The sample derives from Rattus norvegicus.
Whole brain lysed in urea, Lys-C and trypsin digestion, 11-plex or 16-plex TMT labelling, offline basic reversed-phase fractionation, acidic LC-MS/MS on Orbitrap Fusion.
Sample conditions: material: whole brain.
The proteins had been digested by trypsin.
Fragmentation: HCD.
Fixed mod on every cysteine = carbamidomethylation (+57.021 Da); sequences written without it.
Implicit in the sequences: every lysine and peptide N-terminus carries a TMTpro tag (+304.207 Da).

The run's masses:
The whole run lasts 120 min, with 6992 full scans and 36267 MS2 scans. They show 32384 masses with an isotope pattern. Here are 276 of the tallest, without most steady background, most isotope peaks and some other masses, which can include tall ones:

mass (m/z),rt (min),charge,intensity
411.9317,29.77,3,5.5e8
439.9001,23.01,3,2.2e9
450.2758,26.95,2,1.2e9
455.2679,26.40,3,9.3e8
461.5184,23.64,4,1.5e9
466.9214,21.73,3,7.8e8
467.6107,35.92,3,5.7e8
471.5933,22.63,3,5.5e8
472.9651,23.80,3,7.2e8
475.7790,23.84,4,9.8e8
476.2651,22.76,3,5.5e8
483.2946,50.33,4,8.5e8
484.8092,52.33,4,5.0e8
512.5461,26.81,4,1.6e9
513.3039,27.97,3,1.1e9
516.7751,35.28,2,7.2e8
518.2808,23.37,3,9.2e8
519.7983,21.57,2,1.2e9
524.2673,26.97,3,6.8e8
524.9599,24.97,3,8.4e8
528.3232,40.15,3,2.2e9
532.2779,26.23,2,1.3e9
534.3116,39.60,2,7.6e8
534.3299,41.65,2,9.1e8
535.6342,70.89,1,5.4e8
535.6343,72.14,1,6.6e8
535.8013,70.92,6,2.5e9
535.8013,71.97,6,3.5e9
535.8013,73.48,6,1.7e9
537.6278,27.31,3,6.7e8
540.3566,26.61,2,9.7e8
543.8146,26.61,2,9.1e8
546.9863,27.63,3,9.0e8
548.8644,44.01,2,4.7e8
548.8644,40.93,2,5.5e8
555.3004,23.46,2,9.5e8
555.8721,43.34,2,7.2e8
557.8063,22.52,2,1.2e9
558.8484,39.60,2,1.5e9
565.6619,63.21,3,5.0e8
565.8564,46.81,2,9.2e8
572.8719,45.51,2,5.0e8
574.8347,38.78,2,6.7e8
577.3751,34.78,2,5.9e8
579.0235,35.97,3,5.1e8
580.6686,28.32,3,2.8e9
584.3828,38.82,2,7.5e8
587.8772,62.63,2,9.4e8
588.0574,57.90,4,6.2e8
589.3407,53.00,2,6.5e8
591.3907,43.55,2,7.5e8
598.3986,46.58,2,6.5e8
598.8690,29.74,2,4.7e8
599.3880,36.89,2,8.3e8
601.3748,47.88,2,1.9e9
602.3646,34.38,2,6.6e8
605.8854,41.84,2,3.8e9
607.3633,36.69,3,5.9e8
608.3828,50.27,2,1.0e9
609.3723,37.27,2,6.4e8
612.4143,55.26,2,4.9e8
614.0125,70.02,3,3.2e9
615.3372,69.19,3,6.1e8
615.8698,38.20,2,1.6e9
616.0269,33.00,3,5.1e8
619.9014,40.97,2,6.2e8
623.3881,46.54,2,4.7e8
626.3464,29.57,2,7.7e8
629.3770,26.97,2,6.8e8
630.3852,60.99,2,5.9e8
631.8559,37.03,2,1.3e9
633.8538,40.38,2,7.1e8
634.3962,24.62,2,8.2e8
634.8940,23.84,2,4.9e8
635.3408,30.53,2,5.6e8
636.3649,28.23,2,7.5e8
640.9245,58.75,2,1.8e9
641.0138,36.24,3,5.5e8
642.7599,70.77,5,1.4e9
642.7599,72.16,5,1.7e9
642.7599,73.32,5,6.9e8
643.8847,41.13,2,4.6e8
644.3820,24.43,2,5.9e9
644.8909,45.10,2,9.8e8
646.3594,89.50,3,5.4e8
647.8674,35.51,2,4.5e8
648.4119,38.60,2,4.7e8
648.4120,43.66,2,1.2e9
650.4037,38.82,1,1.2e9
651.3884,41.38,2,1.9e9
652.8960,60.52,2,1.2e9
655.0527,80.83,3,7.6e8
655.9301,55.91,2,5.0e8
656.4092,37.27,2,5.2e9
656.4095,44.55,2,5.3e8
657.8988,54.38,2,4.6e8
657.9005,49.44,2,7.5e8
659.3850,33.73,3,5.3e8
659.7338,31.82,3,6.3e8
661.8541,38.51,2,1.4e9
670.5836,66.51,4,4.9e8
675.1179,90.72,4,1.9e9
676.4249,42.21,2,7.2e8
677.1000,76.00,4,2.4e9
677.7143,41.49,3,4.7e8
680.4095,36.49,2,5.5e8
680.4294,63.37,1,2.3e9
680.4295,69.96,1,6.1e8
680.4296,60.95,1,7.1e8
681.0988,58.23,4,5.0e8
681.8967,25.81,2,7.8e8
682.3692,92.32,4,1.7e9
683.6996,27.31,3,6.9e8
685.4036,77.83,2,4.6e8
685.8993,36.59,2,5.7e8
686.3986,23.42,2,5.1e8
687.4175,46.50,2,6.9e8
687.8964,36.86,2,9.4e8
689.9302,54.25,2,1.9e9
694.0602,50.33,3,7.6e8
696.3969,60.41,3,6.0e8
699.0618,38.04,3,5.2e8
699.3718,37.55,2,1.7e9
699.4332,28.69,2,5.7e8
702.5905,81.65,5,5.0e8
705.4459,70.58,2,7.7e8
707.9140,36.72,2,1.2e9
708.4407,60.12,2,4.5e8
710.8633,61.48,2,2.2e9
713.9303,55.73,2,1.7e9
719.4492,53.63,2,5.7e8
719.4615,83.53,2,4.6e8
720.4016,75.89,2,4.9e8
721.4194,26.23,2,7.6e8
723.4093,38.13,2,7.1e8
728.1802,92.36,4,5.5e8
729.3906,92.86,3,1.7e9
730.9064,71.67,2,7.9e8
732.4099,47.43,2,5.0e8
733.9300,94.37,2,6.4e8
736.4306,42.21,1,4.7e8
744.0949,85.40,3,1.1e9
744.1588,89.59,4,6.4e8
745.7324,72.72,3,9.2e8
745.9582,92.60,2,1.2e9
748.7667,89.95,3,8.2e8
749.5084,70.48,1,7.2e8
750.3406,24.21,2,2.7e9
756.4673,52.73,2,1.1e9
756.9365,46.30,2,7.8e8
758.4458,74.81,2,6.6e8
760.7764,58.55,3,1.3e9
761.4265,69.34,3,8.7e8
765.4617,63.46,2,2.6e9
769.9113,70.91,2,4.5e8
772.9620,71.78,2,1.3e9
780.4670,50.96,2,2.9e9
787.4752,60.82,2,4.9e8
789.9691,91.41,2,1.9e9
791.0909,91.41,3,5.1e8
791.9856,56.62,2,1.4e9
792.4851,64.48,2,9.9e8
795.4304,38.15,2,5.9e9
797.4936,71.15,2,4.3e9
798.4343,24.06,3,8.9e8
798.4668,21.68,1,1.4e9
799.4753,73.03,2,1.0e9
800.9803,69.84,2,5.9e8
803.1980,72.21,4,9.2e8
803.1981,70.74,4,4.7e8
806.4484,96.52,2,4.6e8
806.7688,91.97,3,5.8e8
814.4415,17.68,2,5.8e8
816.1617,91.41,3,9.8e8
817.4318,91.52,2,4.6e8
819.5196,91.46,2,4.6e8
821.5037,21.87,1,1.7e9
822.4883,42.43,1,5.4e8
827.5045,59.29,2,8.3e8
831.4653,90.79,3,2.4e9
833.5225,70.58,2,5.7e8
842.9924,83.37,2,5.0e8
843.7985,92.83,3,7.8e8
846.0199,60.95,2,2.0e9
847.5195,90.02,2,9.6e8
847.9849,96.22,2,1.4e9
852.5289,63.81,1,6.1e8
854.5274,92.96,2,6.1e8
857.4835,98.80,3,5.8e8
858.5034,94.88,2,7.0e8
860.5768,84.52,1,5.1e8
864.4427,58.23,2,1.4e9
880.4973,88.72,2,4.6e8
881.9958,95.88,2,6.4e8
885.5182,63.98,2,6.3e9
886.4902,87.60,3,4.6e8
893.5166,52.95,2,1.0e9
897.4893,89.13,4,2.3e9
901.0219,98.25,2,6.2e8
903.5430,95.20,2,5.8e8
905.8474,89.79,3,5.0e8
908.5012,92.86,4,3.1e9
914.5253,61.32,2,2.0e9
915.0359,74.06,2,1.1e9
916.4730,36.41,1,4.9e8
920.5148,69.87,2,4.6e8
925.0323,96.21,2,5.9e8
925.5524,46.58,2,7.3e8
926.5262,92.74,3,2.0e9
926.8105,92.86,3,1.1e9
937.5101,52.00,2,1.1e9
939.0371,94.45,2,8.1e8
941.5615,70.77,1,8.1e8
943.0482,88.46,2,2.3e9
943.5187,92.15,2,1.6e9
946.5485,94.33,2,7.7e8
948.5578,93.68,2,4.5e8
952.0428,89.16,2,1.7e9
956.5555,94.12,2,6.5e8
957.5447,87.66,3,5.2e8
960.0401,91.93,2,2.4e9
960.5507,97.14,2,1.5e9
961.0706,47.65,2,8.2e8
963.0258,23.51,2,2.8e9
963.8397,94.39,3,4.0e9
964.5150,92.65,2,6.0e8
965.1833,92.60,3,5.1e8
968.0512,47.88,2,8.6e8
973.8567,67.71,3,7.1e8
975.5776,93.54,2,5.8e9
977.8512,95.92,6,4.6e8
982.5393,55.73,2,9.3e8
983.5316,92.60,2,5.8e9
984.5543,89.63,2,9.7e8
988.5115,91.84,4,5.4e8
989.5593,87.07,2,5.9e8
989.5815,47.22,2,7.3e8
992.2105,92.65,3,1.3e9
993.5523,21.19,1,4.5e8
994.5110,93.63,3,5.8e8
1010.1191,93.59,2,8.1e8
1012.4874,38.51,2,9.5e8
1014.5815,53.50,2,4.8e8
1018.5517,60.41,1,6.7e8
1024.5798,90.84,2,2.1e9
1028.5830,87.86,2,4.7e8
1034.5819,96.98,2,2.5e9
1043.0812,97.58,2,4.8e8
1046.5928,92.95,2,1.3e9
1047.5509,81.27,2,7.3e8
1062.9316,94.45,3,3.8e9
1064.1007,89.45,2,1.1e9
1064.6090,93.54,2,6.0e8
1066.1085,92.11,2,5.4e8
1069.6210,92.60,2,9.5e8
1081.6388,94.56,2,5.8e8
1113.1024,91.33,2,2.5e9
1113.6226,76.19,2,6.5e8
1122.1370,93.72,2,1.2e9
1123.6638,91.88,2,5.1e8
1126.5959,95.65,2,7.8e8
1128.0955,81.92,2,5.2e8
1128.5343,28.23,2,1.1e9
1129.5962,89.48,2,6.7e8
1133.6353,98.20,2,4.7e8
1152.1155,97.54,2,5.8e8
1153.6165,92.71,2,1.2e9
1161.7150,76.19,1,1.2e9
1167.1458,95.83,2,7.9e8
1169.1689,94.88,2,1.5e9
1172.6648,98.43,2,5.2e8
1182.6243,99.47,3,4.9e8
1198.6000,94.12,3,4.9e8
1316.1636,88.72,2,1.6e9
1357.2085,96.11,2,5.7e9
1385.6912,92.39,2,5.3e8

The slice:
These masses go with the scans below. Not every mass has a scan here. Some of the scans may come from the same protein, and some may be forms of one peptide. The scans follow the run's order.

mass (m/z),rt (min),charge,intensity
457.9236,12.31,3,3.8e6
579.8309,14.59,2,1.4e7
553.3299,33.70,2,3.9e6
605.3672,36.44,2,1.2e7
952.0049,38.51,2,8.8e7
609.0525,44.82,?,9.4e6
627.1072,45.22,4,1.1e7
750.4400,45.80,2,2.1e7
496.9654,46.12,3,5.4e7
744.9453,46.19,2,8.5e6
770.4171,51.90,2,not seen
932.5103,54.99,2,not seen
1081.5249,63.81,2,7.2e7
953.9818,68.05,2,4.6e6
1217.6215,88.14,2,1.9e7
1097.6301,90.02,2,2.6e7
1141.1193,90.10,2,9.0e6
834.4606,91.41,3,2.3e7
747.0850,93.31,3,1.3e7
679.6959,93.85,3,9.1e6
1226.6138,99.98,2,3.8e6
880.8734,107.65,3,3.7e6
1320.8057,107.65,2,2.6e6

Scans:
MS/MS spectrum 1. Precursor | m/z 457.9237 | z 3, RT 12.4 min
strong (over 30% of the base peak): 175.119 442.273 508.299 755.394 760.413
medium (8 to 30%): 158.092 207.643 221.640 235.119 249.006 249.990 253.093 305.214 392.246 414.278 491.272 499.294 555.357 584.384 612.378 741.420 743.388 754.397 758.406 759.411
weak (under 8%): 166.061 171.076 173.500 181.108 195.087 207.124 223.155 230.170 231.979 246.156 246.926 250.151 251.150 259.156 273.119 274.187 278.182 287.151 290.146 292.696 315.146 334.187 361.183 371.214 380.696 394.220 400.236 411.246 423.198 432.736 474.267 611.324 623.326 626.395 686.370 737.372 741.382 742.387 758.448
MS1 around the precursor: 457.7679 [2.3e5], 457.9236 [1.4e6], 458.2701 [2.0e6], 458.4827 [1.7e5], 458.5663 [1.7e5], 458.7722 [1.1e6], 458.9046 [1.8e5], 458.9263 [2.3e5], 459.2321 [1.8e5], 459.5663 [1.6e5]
First choice: HGIHDPHVR
Certainty: secure
Not ruled out: none close
Protein: Plexin-A4 (Plxna4, D3ZES7)
Fragment assignments: 175.119 y1 | 274.187 y2 | 411.246 y3 | 508.299 y4 | 623.326 y5 | 380.696 y6++ | 442.273 b1 | 221.640 b1++ | 499.294 b2 | 250.151 b2++ | 612.378 b3 | 432.736 b5++ | 158.092 y1-NH3 | 394.220 y3-NH3 | 491.272 y4-NH3 | 414.278 a1 | 584.384 a3 | 207.124 int PH-CO | 223.155 int IH-CO | 235.119 int PH | 251.150 int IH | 253.093 int HD | 334.187 int PHV | 423.198 int GIHD | 305.214 whole tag

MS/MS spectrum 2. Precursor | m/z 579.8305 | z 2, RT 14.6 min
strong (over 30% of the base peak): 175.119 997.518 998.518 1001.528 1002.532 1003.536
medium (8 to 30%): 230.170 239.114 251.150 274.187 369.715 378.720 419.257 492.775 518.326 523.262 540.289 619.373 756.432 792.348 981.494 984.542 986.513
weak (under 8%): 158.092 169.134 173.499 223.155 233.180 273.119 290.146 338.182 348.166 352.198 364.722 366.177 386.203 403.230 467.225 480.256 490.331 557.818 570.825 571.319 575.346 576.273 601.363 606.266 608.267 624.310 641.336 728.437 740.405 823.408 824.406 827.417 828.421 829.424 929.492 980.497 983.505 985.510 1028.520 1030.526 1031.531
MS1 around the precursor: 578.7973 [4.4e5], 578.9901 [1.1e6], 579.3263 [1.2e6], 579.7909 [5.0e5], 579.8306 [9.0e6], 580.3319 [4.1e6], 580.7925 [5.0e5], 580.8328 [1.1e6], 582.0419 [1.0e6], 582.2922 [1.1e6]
First choice: NVTHIDR
Certainty: secure
Not ruled out: none close
Protein: 2-methoxy-6-polyprenyl-1,4-benzoquinol methylase, mitochondrial (Coq5, Q4G064)
Fragment assignments: 175.119 y1 | 290.146 y2 | 403.230 y3 | 540.289 y4 | 641.336 y5 | 740.405 y6 | 419.257 b1 | 518.326 b2 | 619.373 b3 | 756.432 b4 | 378.720 b4++ | 984.542 b6 | 492.775 b6++ | 158.092 y1-NH3 | 273.119 y2-NH3 | 386.203 y3-NH3 | 523.262 y4-NH3 | 624.310 y5-NH3 | 601.363 b3-H2O | 369.715 b4-H2O++ | 490.331 a2 | 728.437 a4 | 570.825 prec-H2O++ | 571.319 prec-NH3++ | 223.155 int HI-CO | 239.114 int TH | 251.150 int HI | 338.182 int VTH | 352.198 int THI | 366.177 int HID | 467.225 int THID

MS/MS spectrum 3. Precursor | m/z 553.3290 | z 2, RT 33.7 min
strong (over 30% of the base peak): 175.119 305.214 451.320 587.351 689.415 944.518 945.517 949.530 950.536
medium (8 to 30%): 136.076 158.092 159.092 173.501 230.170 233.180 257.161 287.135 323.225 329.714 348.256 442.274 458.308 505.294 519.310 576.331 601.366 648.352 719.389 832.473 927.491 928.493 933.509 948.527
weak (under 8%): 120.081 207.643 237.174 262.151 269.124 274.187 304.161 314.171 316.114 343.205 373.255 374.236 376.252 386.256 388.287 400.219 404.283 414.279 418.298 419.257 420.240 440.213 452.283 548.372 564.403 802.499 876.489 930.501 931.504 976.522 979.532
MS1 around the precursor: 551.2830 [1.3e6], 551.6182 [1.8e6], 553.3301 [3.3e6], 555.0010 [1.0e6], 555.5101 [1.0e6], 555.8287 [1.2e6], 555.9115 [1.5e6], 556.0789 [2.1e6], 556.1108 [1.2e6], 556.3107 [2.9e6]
First choice: VDEALVR
Certainty: secure
Not ruled out: none close
Protein: Mediator of RNA polymerase II transcription subunit 13 (Med13l, F1LZT8)
Fragment assignments: 175.119 y1 | 274.187 y2 | 458.308 y4 | 587.351 y5 | 404.283 b1 | 519.310 b2 | 648.352 b3 | 719.389 b4 | 832.473 b5 | 158.092 y1-NH3 | 257.161 y2-NH3 | 314.171 int EAL | 316.114 int DEA | 305.214 whole tag

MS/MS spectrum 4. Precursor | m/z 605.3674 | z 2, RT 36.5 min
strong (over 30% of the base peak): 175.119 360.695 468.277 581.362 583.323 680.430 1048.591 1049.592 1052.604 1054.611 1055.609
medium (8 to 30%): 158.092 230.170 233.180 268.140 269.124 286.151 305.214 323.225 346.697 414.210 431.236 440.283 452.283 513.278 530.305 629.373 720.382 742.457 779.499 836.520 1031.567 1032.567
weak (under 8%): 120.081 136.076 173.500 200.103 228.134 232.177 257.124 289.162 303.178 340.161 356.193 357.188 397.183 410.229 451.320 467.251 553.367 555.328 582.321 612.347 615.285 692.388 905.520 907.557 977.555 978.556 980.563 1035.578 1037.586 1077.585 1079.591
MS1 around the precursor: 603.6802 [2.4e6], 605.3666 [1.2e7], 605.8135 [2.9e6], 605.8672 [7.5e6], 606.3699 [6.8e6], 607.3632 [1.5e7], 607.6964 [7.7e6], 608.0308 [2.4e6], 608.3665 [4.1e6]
First choice: YIVVGAQR
Certainty: secure
Not ruled out: none close
Protein: Transferrin receptor protein 1 (Tfrc, Q99376)
Fragment assignments: 175.119 y1 | 303.178 y2 | 431.236 y4 | 530.305 y5 | 629.373 y6 | 742.457 y7 | 468.277 b1 | 581.362 b2 | 680.430 b3 | 779.499 b4 | 836.520 b5 | 907.557 b6 | 158.092 y1-NH3 | 286.151 y2-NH3 | 357.188 y3-NH3 | 414.210 y4-NH3 | 513.278 y5-NH3 | 612.347 y6-NH3 | 440.283 a1 | 553.367 a2 | 228.134 int VGA | 257.124 int GAQ | 356.193 int VGAQ | 136.076 imm. Y | 305.214 whole tag

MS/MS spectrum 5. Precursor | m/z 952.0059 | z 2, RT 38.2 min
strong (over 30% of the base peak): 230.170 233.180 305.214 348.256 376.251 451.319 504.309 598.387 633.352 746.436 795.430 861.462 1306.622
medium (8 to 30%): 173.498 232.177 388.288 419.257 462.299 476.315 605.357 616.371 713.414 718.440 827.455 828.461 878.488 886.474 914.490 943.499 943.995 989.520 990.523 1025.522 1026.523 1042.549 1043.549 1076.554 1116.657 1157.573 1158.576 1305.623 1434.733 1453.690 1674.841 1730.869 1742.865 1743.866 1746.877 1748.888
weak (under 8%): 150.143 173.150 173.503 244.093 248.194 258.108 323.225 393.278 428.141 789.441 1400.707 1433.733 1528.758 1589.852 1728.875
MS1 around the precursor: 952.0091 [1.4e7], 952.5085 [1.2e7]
First choice: AQEIDQSNDFK
Certainty: secure
Not ruled out: none close
Protein: Isovaleryl-CoA dehydrogenase, mitochondrial (Ivd, P12007)
Fragment assignments: 451.319 y1 | 598.387 y2 | 713.414 y3 | 827.455 y4 | 914.490 y5 | 1042.549 y6 | 1157.573 y7 | 376.251 b1 | 504.309 b2 | 633.352 b3 | 746.436 b4 | 861.462 b5 | 989.520 b6 | 1076.554 b7 | 1305.623 b9 | 1025.522 y6-NH3 | 348.256 a1 | 476.315 a2 | 605.357 a3 | 718.440 a4 | 943.499 prec-NH3++ | 244.093 int DQ | 258.108 int QE | 305.214 whole tag | 943.995 prec-NH3++ M+1 | 990.523 b6 M+1 | 1026.523 y6-NH3 M+1 | 1158.576 y7 M+1

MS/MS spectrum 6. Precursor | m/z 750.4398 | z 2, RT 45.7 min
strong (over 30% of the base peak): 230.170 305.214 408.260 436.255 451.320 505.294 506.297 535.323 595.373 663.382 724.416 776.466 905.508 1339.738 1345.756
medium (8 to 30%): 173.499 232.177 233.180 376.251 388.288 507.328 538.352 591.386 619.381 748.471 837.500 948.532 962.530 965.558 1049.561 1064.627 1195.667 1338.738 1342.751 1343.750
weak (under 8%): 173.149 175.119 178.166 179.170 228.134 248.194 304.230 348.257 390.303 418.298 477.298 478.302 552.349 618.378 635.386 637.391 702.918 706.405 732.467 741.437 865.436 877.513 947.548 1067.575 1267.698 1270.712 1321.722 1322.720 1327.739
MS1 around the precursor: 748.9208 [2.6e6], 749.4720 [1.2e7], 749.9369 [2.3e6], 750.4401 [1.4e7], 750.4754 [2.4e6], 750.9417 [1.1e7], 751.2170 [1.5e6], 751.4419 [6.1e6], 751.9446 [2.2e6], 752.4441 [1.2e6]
First choice: MVQLEGSK
Certainty: secure
Not ruled out: none close
Protein: 6-phosphogluconate dehydrogenase, decarboxylating (Pgd, P85968)
Fragment assignments: 451.320 y1 | 538.352 y2 | 595.373 y3 | 724.416 y4 | 837.500 y5 | 965.558 y6 | 1064.627 y7 | 436.255 b1 | 535.323 b2 | 663.382 b3 | 776.466 b4 | 905.508 b5 | 962.530 b6 | 1049.561 b7 | 706.405 y4-H2O | 947.548 y6-H2O | 948.532 y6-NH3 | 408.260 a1 | 507.328 a2 | 635.386 a3 | 748.471 a4 | 877.513 a5 | 741.437 prec-H2O++ | 228.134 int VQ | 305.214 whole tag

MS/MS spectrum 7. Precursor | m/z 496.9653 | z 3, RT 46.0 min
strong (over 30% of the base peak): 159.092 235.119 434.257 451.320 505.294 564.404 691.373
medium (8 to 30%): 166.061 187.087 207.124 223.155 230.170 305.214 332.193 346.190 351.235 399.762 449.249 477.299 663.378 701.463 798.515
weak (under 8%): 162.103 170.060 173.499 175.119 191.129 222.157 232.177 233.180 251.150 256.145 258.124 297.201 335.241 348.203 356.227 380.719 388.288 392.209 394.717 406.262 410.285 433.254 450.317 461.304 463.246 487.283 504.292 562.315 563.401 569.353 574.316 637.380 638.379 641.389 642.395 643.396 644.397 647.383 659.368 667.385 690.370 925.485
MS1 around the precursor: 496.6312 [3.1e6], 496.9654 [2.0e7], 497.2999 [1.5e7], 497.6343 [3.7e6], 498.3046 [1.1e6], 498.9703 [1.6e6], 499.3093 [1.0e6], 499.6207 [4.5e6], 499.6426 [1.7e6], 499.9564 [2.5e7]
First choice: EAWPHIK
Certainty: secure
Not ruled out: none close
Protein: 6-phosphogluconate dehydrogenase, decarboxylating (Pgd, P85968)
Fragment assignments: 451.320 y1 | 564.404 y2 | 701.463 y3 | 351.235 y3++ | 798.515 y4 | 399.762 y4++ | 434.257 b1 | 505.294 b2 | 691.373 b3 | 925.485 b5 | 463.246 b5++ | 487.283 b2-H2O | 406.262 a1 | 477.299 a2 | 663.378 a3 | 207.124 int PH-CO | 223.155 int HI-CO | 235.119 int PH | 251.150 int HI | 258.124 int AW | 348.203 int PHI | 159.092 imm. W | 305.214 whole tag

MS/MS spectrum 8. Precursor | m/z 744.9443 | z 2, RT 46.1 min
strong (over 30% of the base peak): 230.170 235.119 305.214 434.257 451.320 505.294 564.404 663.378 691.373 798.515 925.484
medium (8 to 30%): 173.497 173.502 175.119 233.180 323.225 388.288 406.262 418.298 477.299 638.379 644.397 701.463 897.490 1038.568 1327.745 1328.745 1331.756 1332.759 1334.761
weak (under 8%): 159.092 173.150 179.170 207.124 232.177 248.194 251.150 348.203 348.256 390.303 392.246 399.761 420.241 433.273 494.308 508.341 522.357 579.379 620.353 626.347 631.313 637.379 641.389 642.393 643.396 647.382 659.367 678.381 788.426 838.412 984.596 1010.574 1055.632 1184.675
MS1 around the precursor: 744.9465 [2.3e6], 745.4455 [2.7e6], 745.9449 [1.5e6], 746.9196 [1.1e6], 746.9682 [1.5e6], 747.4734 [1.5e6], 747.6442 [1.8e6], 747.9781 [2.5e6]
Same neutral mass as scan 7, in a different charge state and at about the same time. Recurring here: scan 7's b2, b3, b5, y1, y2, y3, y4 and y4++.
First choice: EAWPHIK
Certainty: secure
Not ruled out: none close
Protein: 6-phosphogluconate dehydrogenase, decarboxylating (Pgd, P85968)
Fragment assignments: 451.320 y1 | 564.404 y2 | 701.463 y3 | 798.515 y4 | 399.761 y4++ | 984.596 y5 | 1055.632 y6 | 434.257 b1 | 505.294 b2 | 691.373 b3 | 788.426 b4 | 925.484 b5 | 1038.568 b6 | 406.262 a1 | 477.299 a2 | 663.378 a3 | 897.490 a5 | 1010.574 a6 | 207.124 int PH-CO | 235.119 int PH | 251.150 int HI | 348.203 int PHI | 159.092 imm. W | 305.214 whole tag

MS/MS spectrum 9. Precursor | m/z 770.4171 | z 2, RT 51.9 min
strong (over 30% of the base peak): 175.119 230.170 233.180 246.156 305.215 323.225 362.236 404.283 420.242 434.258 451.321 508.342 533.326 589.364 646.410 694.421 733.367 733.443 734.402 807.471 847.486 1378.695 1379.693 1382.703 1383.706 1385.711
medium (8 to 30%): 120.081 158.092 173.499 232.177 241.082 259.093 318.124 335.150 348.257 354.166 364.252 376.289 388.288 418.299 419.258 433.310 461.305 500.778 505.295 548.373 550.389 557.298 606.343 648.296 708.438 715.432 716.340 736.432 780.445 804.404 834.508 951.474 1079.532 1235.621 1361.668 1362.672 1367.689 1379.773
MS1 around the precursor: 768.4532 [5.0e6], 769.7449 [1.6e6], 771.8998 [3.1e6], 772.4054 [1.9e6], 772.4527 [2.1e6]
First choice: GVQFAPLSTCR
Certainty: secure
Not ruled out: none close
Protein: Alkyldihydroxyacetonephosphate synthase, peroxisomal (Agps, Q9EQR2)
Fragment assignments: 175.119 y1 | 335.150 y2 | 733.367 y6 | 804.404 y7 | 951.474 y8 | 1079.532 y9 | 362.236 b1 | 461.305 b2 | 589.364 b3 | 736.432 b4 | 807.471 b5 | 158.092 y1-NH3 | 318.124 y2-NH3 | 716.340 y6-NH3 | 433.310 a2 | 708.438 a4 | 120.081 imm. F | 305.215 whole tag
Further peaks fit a co-eluting peptide: EATQLWGK/2 at m/z 770.95, with 451.321 y1 | 505.295 b2 | 508.342 y2 | 606.343 b3 | 694.421 y3 | 734.402 b4 | 847.486 b5

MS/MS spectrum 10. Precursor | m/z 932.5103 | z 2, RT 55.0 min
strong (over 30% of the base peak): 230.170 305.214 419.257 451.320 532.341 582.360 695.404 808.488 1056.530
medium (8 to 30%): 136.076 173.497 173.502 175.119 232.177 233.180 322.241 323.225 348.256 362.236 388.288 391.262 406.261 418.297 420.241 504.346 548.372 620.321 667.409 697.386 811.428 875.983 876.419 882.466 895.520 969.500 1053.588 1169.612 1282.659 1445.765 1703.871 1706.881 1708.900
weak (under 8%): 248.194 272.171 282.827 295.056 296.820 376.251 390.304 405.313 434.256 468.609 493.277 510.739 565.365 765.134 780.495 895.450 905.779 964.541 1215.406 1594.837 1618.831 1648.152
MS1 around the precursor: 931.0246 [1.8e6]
First choice: NLYISSANDMK
Certainty: secure
Not ruled out: none close
Protein: FERM and PDZ domain-containing protein 4 (Frmpd4, A0A8I6ALA6)
Fragment assignments: 451.320 y1 | 582.360 y2 | 697.386 y3 | 811.428 y4 | 882.466 y5 | 969.500 y6 | 1056.530 y7 | 1169.612 y8 | 1445.765 y10 | 419.257 b1 | 532.341 b2 | 695.404 b3 | 808.488 b4 | 895.520 b5 | 1053.588 b7 | 1282.659 b9 | 964.541 b6-H2O | 391.262 a1 | 504.346 a2 | 667.409 a3 | 780.495 a4 | 136.076 imm. Y | 305.214 whole tag

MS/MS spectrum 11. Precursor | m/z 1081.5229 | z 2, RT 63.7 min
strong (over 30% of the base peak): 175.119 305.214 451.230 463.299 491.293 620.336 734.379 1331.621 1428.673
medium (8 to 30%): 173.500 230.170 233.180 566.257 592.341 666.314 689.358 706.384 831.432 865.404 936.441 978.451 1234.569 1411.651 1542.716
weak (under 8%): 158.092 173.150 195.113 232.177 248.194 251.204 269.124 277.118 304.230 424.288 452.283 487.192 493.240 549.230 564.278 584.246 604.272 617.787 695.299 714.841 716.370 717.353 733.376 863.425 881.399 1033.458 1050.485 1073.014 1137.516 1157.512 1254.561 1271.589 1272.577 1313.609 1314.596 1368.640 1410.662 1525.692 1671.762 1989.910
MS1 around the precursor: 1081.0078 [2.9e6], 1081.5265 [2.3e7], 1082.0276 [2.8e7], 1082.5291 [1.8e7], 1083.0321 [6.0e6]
First choice: WENPPPSNAGLEDFER
Certainty: secure
Not ruled out: none close
Protein: cAMP-dependent protein kinase catalytic subunit beta (Prkacb, P68182)
Fragment assignments: 175.119 y1 | 451.230 y3 | 566.257 y4 | 695.299 y5 | 865.404 y7 | 936.441 y8 | 1050.485 y9 | 1137.516 y10 | 1234.569 y11 | 617.787 y11++ | 1331.621 y12 | 666.314 y12++ | 1428.673 y13 | 714.841 y13++ | 1542.716 y14 | 1671.762 y15 | 491.293 b1 | 620.336 b2 | 734.379 b3 | 831.432 b4 | 158.092 y1-NH3 | 549.230 y4-NH3 | 1033.458 y9-NH3 | 1313.609 y12-H2O | 1314.596 y12-NH3 | 1410.662 y13-H2O | 1411.651 y13-NH3 | 1525.692 y14-NH3 | 716.370 b3-H2O | 717.353 b3-NH3 | 463.299 a1 | 592.341 a2 | 706.384 a3 | 1073.014 prec-NH3++ | 195.113 int PP | 277.118 int FE | 493.240 int PPPSN | 564.278 int PPPSNA | 305.214 whole tag

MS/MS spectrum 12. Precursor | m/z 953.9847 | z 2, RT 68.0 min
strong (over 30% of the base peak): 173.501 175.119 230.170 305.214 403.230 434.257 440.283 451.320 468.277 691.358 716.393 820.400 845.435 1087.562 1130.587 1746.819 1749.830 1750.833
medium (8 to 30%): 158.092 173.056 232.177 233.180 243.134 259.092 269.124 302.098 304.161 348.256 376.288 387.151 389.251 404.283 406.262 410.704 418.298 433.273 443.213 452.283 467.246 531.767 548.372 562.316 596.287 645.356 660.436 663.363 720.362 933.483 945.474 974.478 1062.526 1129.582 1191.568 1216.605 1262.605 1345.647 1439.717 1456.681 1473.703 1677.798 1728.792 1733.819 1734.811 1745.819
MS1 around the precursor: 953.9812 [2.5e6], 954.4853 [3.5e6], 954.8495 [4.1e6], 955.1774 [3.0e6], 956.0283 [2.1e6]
First choice: EQEELEEALEVER
Certainty: secure
Not ruled out: none close
Protein: CDK-activating kinase assembly factor MAT1 (Mnat1, A6HC54)
Fragment assignments: 175.119 y1 | 304.161 y2 | 403.230 y3 | 645.356 y5 | 716.393 y6 | 845.435 y7 | 974.478 y8 | 1087.562 y9 | 1216.605 y10 | 1345.647 y11 | 1473.703 y12 | 434.257 b1 | 562.316 b2 | 691.358 b3 | 820.400 b4 | 933.483 b5 | 1062.526 b6 | 1191.568 b7 | 1262.605 b8 | 158.092 y1-NH3 | 1456.681 y12-NH3 | 406.262 a1 | 663.363 a3 | 945.474 prec-NH3++ | 243.134 int EL | 259.092 int EE | 387.151 int QEE | 443.213 int LEEA | 305.214 whole tag

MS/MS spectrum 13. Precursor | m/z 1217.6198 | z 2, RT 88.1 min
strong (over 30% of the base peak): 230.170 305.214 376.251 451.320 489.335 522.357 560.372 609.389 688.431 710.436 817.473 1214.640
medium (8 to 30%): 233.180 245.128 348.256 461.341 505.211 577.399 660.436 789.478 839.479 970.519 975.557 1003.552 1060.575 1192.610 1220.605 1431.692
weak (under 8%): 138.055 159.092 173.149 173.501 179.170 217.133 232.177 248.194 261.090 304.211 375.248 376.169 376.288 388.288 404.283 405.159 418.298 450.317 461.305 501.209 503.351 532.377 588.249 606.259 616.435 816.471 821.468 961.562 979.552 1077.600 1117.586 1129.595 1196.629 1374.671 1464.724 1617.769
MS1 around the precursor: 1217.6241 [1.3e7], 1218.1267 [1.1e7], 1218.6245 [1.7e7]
First choice: ALAQEWGCPFMETSAK
Certainty: secure
Not ruled out: none close
Protein: Ras-related protein Rap-2 (Rap2c, A6JMT3)
Fragment assignments: 451.320 y1 | 522.357 y2 | 609.389 y3 | 710.436 y4 | 839.479 y5 | 970.519 y6 | 1117.586 y7 | 1214.640 y8 | 1374.671 y9 | 1431.692 y10 | 1617.769 y11 | 376.251 b1 | 489.335 b2 | 560.372 b3 | 688.431 b4 | 817.473 b5 | 1003.552 b6 | 1060.575 b7 | 1220.605 b8 | 1464.724 b10 | 821.468 y5-H2O | 1196.629 y8-H2O | 348.256 a1 | 461.341 a2 | 532.377 a3 | 660.436 a4 | 789.478 a5 | 975.557 a6 | 1192.610 a8 | 217.133 int PF-CO | 245.128 int PF | 261.090 int ME | 376.169 int PFM | 405.159 int CPF | 501.209 int QEWG | 505.211 int PFME | 606.259 int PFMET | 159.092 imm. W | 305.214 whole tag

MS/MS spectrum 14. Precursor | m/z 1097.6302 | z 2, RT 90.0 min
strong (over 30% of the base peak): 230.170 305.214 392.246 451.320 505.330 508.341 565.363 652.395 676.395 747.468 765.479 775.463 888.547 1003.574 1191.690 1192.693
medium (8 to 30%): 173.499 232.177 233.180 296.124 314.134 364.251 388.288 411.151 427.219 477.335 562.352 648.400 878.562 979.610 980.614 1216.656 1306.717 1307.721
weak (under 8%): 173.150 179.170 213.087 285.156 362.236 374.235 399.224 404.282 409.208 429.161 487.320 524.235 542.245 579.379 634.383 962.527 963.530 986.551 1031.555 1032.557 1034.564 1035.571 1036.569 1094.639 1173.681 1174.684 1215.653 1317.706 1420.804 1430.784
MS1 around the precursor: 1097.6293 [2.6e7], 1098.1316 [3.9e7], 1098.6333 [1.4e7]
First choice: SLGNVIDPDTIISGGK
Certainty: secure
Not ruled out: none close
Protein: Isoleucine--tRNA ligase, mitochondrial (Iars2, A0A0G2K261)
Fragment assignments: 451.320 y1 | 508.341 y2 | 565.363 y3 | 652.395 y4 | 765.479 y5 | 878.562 y6 | 979.610 y7 | 1094.639 y8 | 1191.690 y9 | 1306.717 y10 | 392.246 b1 | 505.330 b2 | 562.352 b3 | 676.395 b4 | 775.463 b5 | 888.547 b6 | 1003.574 b7 | 1215.653 b9 | 634.383 y4-H2O | 747.468 y5-H2O | 1173.681 y9-H2O | 487.320 b2-H2O | 986.551 b7-NH3 | 364.251 a1 | 477.335 a2 | 648.400 a4 | 213.087 int DP | 285.156 int LGN | 296.124 int PDT-H2O | 314.134 int PDT | 427.219 int PDTI | 429.161 int DPDT | 305.214 whole tag | 980.614 y7 M+1 | 1174.684 y9-H2O M+1 | 1192.693 y9 M+1 | 1216.656 b9 M+1 | 1307.721 y10 M+1

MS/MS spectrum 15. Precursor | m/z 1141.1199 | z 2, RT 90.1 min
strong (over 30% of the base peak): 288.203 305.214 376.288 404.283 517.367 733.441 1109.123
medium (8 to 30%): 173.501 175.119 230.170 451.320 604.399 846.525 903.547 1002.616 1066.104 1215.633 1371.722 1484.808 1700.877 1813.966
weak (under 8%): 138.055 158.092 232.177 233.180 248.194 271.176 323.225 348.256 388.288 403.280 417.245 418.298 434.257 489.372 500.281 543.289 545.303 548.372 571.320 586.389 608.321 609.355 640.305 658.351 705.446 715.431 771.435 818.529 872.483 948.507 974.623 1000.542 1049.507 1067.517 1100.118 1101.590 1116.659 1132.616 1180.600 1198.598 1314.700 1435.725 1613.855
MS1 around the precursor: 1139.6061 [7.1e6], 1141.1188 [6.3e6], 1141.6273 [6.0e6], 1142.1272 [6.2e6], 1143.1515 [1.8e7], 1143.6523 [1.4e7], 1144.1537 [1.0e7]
First choice: VLSELGVNTQTLSAM(+15.99)EIR
Certainty: secure
Not ruled out: none close
Protein: Isoleucine--tRNA ligase, mitochondrial (Iars2, A0A0G2K261)
Fragment assignments: 175.119 y1 | 288.203 y2 | 417.245 y3 | 1435.725 y13 | 404.283 b1 | 517.367 b2 | 604.399 b3 | 733.441 b4 | 846.525 b5 | 903.547 b6 | 1002.616 b7 | 1116.659 b8 | 158.092 y1-NH3 | 271.176 y2-NH3 | 500.281 y4-CH4SO | 571.320 y5-CH4SO | 658.351 y6-CH4SO | 771.435 y7-CH4SO | 872.483 y8-CH4SO | 1000.542 y9-CH4SO | 1101.590 y10-CH4SO | 1215.633 y11-CH4SO | 1314.700 y12-CH4SO | 1371.722 y13-CH4SO | 1484.808 y14-CH4SO | 1613.855 y15-CH4SO | 1700.877 y16-CH4SO | 1813.966 y17-CH4SO | 586.389 b3-H2O | 715.431 b4-H2O | 376.288 a1 | 489.372 a2 | 705.446 a4 | 818.529 a5 | 974.623 a7 | 1109.123 prec-CH4SO++ | 1132.616 prec-NH3++ | 305.214 whole tag

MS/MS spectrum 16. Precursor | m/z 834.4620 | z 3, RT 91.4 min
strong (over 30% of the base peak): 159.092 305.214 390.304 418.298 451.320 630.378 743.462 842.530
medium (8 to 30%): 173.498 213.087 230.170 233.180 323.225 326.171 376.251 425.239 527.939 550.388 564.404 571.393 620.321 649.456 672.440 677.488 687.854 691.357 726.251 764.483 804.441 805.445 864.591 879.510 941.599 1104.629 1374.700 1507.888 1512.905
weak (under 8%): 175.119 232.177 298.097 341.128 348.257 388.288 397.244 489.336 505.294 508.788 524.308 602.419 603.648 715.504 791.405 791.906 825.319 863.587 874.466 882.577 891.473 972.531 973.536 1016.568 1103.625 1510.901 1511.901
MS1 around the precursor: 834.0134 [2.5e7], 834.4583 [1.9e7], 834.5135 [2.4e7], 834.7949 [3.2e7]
First choice: IPDIVVWPTCHDDVVK
Certainty: secure
Not ruled out: none close
Protein: Alkyldihydroxyacetonephosphate synthase, peroxisomal (Agps, Q9EQR2)
Fragment assignments: 451.320 y1 | 550.388 y2 | 649.456 y3 | 764.483 y4 | 879.510 y5 | 1016.568 y6 | 508.788 y6++ | 1374.700 y9 | 687.854 y9++ | 418.298 b1 | 630.378 b3 | 743.462 b4 | 842.530 b5 | 941.599 b6 | 390.304 a1 | 213.087 int PD | 298.097 int CH | 326.171 int PDI | 425.239 int PDIV | 524.308 int PDIVV | 726.251 int PTCHDD | 159.092 imm. W | 305.214 whole tag
Further peaks fit a co-eluting peptide: AEDAISVLLK/2 at m/z 834.01, with 505.294 b2 | 564.404 y2 | 620.321 b3 | 677.488 y3 | 691.357 b4 | 804.441 b5 | 863.587 y5 | 891.473 b6 | 1103.625 b8

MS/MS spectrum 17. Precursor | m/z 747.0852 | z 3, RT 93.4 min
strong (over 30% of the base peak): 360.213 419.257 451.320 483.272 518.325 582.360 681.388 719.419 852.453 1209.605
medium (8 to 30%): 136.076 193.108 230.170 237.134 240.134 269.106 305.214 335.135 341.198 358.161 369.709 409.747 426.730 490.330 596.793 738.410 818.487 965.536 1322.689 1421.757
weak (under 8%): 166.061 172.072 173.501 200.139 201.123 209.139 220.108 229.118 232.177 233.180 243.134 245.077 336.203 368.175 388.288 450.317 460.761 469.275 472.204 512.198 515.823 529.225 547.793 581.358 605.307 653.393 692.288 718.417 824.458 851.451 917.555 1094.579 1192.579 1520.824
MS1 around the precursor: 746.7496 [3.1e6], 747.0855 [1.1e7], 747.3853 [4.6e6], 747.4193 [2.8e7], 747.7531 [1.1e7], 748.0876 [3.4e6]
First choice: NVYGNIEDLVVHMK
Certainty: secure
Not ruled out: none close
Protein: Alkyldihydroxyacetonephosphate synthase, peroxisomal (Agps, Q9EQR2)
Fragment assignments: 451.320 y1 | 582.360 y2 | 719.419 y3 | 360.213 y3++ | 818.487 y4 | 409.747 y4++ | 917.555 y5 | 515.823 y6++ | 419.257 b1 | 518.325 b2 | 681.388 b3 | 738.410 b4 | 852.453 b5 | 965.536 b6 | 1094.579 b7 | 1209.605 b8 | 1322.689 b9 | 1421.757 b10 | 1520.824 b11 | 1192.579 b8-NH3 | 490.330 a2 | 653.393 a3 | 824.458 a5 | 172.072 int GN | 201.123 int DL-CO | 209.139 int VH-CO | 229.118 int DL | 237.134 int VH | 243.134 int IE | 245.077 int ED | 269.106 int HM | 335.135 int YGN | 336.203 int VVH | 358.161 int IED | 368.175 int VHM | 472.204 int NIED | 136.076 imm. Y | 305.214 whole tag

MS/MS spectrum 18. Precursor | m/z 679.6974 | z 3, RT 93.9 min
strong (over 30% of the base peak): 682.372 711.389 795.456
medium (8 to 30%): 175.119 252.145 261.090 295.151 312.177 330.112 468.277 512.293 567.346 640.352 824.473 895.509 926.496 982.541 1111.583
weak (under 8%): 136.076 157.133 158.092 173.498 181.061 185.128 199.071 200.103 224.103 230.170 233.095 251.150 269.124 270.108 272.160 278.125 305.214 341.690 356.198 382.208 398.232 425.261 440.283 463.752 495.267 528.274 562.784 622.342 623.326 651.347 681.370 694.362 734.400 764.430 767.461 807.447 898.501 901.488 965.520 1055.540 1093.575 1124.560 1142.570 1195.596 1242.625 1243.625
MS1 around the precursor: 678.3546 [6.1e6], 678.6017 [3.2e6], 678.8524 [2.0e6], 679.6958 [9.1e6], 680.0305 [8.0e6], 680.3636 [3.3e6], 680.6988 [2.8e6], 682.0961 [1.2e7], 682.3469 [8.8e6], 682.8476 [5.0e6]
First choice: YVDLMESAIAQSIHR
Certainty: secure
Not ruled out: none close
Protein: Calcium dependent secretion activator 2 (Cadps2, A0A8I6AHC2)
Fragment assignments: 175.119 y1 | 312.177 y2 | 425.261 y3 | 512.293 y4 | 640.352 y5 | 711.389 y6 | 356.198 y6++ | 824.473 y7 | 895.509 y8 | 982.541 y9 | 1111.583 y10 | 1242.625 y11 | 468.277 b1 | 567.346 b2 | 682.372 b3 | 795.456 b4 | 926.496 b5 | 1055.540 b6 | 1142.570 b7 | 158.092 y1-NH3 | 295.151 y2-NH3 | 495.267 y4-NH3 | 622.342 y5-H2O | 623.326 y5-NH3 | 694.362 y6-NH3 | 807.447 y7-NH3 | 965.520 y9-NH3 | 1093.575 y10-H2O | 1124.560 b7-H2O | 1195.596 b8-H2O | 440.283 a1 | 767.461 a4 | 898.501 a5 | 157.133 int AI-CO | 185.128 int AI | 200.103 int AQ | 233.095 int ME-CO | 251.150 int IH | 261.090 int ME | 272.160 int SAI | 136.076 imm. Y | 305.214 whole tag | 1243.625 y11 M+1
Further peaks fit a co-eluting peptide: DNLSYIEHIFEISR/3 at m/z 680.70, with 651.347 y5 | 734.400 b4 | 764.430 y6 | 901.488 y7

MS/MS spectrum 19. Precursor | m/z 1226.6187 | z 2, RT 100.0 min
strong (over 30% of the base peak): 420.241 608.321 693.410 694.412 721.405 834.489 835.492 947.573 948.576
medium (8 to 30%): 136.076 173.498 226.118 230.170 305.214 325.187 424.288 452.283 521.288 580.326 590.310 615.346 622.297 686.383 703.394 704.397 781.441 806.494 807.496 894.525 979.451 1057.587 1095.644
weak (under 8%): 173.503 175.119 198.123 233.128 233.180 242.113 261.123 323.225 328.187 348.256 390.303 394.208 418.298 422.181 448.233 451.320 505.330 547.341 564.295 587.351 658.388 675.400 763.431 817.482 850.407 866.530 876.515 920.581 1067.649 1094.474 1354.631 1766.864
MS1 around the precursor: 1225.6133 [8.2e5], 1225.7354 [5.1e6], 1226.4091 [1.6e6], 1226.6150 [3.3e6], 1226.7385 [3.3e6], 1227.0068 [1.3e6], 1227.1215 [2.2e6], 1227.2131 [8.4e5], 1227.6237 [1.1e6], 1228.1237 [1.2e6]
First choice: FYAPTTIFIDEIDSICSR
Certainty: secure
Not ruled out: none close
Protein: Katanin p60 ATPase-containing subunit A-like 1 (Katnal1, Q5XIK7)
Fragment assignments: 175.119 y1 | 422.181 y3 | 622.297 y5 | 850.407 y7 | 979.451 y8 | 1094.474 y9 | 1354.631 y11 | 1766.864 y15 | 452.283 b1 | 615.346 b2 | 686.383 b3 | 424.288 a1 | 587.351 a2 | 658.388 a3 | 136.076 imm. Y | 305.214 whole tag

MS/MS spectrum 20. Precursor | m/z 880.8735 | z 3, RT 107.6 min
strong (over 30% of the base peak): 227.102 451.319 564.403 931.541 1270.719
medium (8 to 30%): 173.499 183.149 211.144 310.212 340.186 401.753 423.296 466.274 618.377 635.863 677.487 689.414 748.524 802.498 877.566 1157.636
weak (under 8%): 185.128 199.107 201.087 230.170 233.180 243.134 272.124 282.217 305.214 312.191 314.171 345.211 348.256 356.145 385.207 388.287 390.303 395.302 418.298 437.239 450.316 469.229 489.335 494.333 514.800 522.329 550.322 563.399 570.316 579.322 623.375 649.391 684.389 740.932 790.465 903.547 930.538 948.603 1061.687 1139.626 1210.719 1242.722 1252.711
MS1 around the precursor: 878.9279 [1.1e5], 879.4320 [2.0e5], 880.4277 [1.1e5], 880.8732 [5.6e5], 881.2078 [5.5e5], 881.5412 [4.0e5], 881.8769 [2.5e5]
First choice: LAEALEPELPLVLAEAILK
Certainty: secure
Not ruled out: none close
Protein: Selenoprotein O (Selenoo, B2GVA1)
Fragment assignments: 451.319 y1 | 564.403 y2 | 677.487 y3 | 748.524 y4 | 877.566 y5 | 948.603 y6 | 1061.687 y7 | 418.298 b1 | 489.335 b2 | 618.377 b3 | 689.414 b4 | 802.498 b5 | 931.541 b6 | 1157.636 b8 | 1270.719 b9 | 1139.626 b8-H2O | 1252.711 b9-H2O | 390.303 a1 | 903.547 a6 | 1242.722 a9 | 183.149 int LP-CO | 185.128 int AL | 199.107 int EP-CO | 201.087 int AE | 211.144 int LP | 227.102 int EP | 243.134 int LE | 272.124 int AEA | 310.212 int PLV | 314.171 int EAL | 340.186 int LEP | 356.145 int EPE | 385.207 int AEAL | 423.296 int LPLV | 437.239 int PELP | 469.229 int LEPE | 494.333 int PLVLA | 550.322 int PELPL | 623.375 int PLVLAE | 649.391 int PELPLV | 305.214 whole tag

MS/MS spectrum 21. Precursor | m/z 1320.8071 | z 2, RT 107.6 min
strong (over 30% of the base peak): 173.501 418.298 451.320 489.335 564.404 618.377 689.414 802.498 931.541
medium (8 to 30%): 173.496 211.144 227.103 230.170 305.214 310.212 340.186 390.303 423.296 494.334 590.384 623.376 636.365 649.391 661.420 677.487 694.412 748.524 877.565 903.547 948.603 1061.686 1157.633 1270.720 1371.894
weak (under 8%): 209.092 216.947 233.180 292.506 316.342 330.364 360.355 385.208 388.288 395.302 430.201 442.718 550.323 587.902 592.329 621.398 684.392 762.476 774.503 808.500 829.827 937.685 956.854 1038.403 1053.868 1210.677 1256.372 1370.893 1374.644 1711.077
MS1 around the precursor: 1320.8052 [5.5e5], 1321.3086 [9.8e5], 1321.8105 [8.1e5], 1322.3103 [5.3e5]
The same neutral mass as scan 20, at another charge and at about the same time. Shared peaks include that scan's b9, y1, y2, y3, y4, y5, y6 and y7.
First choice: LAEALEPELPLVLAEAILK
Certainty: secure
Not ruled out: none close
Protein: Selenoprotein O (Selenoo, B2GVA1)
Fragment assignments: 451.320 y1 | 564.404 y2 | 677.487 y3 | 748.524 y4 | 877.565 y5 | 948.603 y6 | 1061.686 y7 | 1370.893 y10 | 418.298 b1 | 489.335 b2 | 618.377 b3 | 689.414 b4 | 802.498 b5 | 931.541 b6 | 1157.633 b8 | 1270.720 b9 | 390.303 a1 | 590.384 a3 | 661.420 a4 | 774.503 a5 | 903.547 a6 | 209.092 int EP-H2O | 211.144 int LP | 227.103 int EP | 310.212 int PLV | 340.186 int LEP | 385.208 int AEAL | 423.296 int LPLV | 494.334 int PLVLA | 550.323 int PELPL | 623.376 int PLVLAE | 649.391 int PELPLV | 305.214 whole tag

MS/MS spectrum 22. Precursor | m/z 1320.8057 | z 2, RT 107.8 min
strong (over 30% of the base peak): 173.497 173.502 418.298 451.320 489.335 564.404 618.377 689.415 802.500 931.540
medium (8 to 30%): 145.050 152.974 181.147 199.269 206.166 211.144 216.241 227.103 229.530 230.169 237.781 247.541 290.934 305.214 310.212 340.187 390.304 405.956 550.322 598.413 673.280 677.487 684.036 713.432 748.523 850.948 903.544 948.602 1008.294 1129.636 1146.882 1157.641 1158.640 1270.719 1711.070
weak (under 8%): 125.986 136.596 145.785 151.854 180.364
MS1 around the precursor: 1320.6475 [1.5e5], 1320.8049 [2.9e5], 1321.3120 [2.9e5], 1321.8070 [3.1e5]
Same neutral mass as scan 20, in a different charge state and at about the same time. Shared peaks include that scan's b6, b8, b9, y1, y2, y3, y4 and y6.
First choice: LAEALEPELPLVLAEAILK
Certainty: secure
Not ruled out: none close
Protein: Selenoprotein O (Selenoo, B2GVA1)
Fragment assignments: 451.320 y1 | 564.404 y2 | 677.487 y3 | 748.523 y4 | 948.602 y6 | 418.298 b1 | 489.335 b2 | 618.377 b3 | 689.415 b4 | 802.500 b5 | 931.540 b6 | 1157.641 b8 | 1270.719 b9 | 390.304 a1 | 903.544 a6 | 1129.636 a8 | 211.144 int LP | 227.103 int EP | 310.212 int PLV | 340.187 int LEP | 550.322 int PELPL | 305.214 whole tag

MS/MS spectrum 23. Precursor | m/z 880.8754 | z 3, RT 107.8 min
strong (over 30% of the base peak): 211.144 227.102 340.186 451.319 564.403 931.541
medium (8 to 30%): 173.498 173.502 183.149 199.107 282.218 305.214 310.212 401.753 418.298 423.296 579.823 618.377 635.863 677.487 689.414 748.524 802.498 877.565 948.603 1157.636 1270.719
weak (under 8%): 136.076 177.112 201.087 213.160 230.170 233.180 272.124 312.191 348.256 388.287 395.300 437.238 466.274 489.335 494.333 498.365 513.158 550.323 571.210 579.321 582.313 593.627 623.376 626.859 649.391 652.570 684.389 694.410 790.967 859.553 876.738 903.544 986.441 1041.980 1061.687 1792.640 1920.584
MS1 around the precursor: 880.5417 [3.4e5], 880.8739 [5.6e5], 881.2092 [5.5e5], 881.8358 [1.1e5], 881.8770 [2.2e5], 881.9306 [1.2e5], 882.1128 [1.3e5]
Same neutral mass as scan 21, at another charge and at about the same time. Recurring here: scan 21's b9, y1, y2, y3, y4, y5, y6 and y7.
First choice: LAEALEPELPLVLAEAILK
Certainty: secure
Not ruled out: none close
Protein: Selenoprotein O (Selenoo, B2GVA1)
Fragment assignments: 451.319 y1 | 564.403 y2 | 677.487 y3 | 748.524 y4 | 877.565 y5 | 948.603 y6 | 1061.687 y7 | 418.298 b1 | 489.335 b2 | 618.377 b3 | 689.414 b4 | 802.498 b5 | 931.541 b6 | 1157.636 b8 | 1270.719 b9 | 859.553 y5-H2O | 903.544 a6 | 183.149 int LP-CO | 199.107 int EP-CO | 201.087 int AE | 211.144 int LP | 213.160 int LV | 227.102 int EP | 272.124 int AEA | 310.212 int PLV | 340.186 int LEP | 423.296 int LPLV | 437.238 int PELP | 494.333 int PLVLA | 550.323 int PELPL | 623.376 int PLVLAE | 649.391 int PELPLV | 305.214 whole tag

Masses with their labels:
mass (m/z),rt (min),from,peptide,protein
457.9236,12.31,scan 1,HGIHDPHVR,Plxna4
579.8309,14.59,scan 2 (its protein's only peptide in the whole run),NVTHIDR,Coq5 (rests on one peptide)
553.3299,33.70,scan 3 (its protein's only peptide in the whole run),VDEALVR,Med13l (rests on one peptide)
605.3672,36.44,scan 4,YIVVGAQR,Tfrc
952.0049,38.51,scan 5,AQEIDQSNDFK,Ivd
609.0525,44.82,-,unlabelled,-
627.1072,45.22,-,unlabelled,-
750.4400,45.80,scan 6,MVQLEGSK,Pgd
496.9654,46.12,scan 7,EAWPHIK,Pgd
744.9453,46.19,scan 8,EAWPHIK,Pgd
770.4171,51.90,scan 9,GVQFAPLSTCR,Agps
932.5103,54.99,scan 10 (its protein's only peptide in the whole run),NLYISSANDMK,Frmpd4 (rests on one peptide)
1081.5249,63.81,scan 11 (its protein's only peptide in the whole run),WENPPPSNAGLEDFER,Prkacb (rests on one peptide)
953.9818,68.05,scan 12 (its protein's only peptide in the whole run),EQEELEEALEVER,Mnat1 (rests on one peptide)
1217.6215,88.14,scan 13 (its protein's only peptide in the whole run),ALAQEWGCPFMETSAK,Rap2c (rests on one peptide)
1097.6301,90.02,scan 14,SLGNVIDPDTIISGGK,Iars2
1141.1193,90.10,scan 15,VLSELGVNTQTLSAM(+15.99)EIR,Iars2
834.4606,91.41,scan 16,IPDIVVWPTCHDDVVK,Agps
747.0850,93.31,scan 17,NVYGNIEDLVVHMK,Agps
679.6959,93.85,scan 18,YVDLMESAIAQSIHR,Cadps2
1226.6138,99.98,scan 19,FYAPTTIFIDEIDSICSR,Katnal1
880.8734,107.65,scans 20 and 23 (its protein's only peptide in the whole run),LAEALEPELPLVLAEAILK,Selenoo (rests on one peptide)
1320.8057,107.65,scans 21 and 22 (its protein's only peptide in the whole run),LAEALEPELPLVLAEAILK,Selenoo (rests on one peptide)

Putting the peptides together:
- Scans 6, 7 and 8: 2 peptides of 6-phosphogluconate dehydrogenase, decarboxylating (Pgd, P85968). These scans cover residues 148-154 and 309-316 of its 483 residues.
- Scans 9, 16 and 17: 3 peptides of Alkyldihydroxyacetonephosphate synthase, peroxisomal (Agps, Q9EQR2). These scans cover residues 191-206, 310-323 and 542-552 of its 644 residues.
- Scans 14 and 15: 2 peptides of Isoleucine--tRNA ligase, mitochondrial (Iars2, A0A0G2K261). These scans cover residues 164-181 and 668-683 of its 986 residues.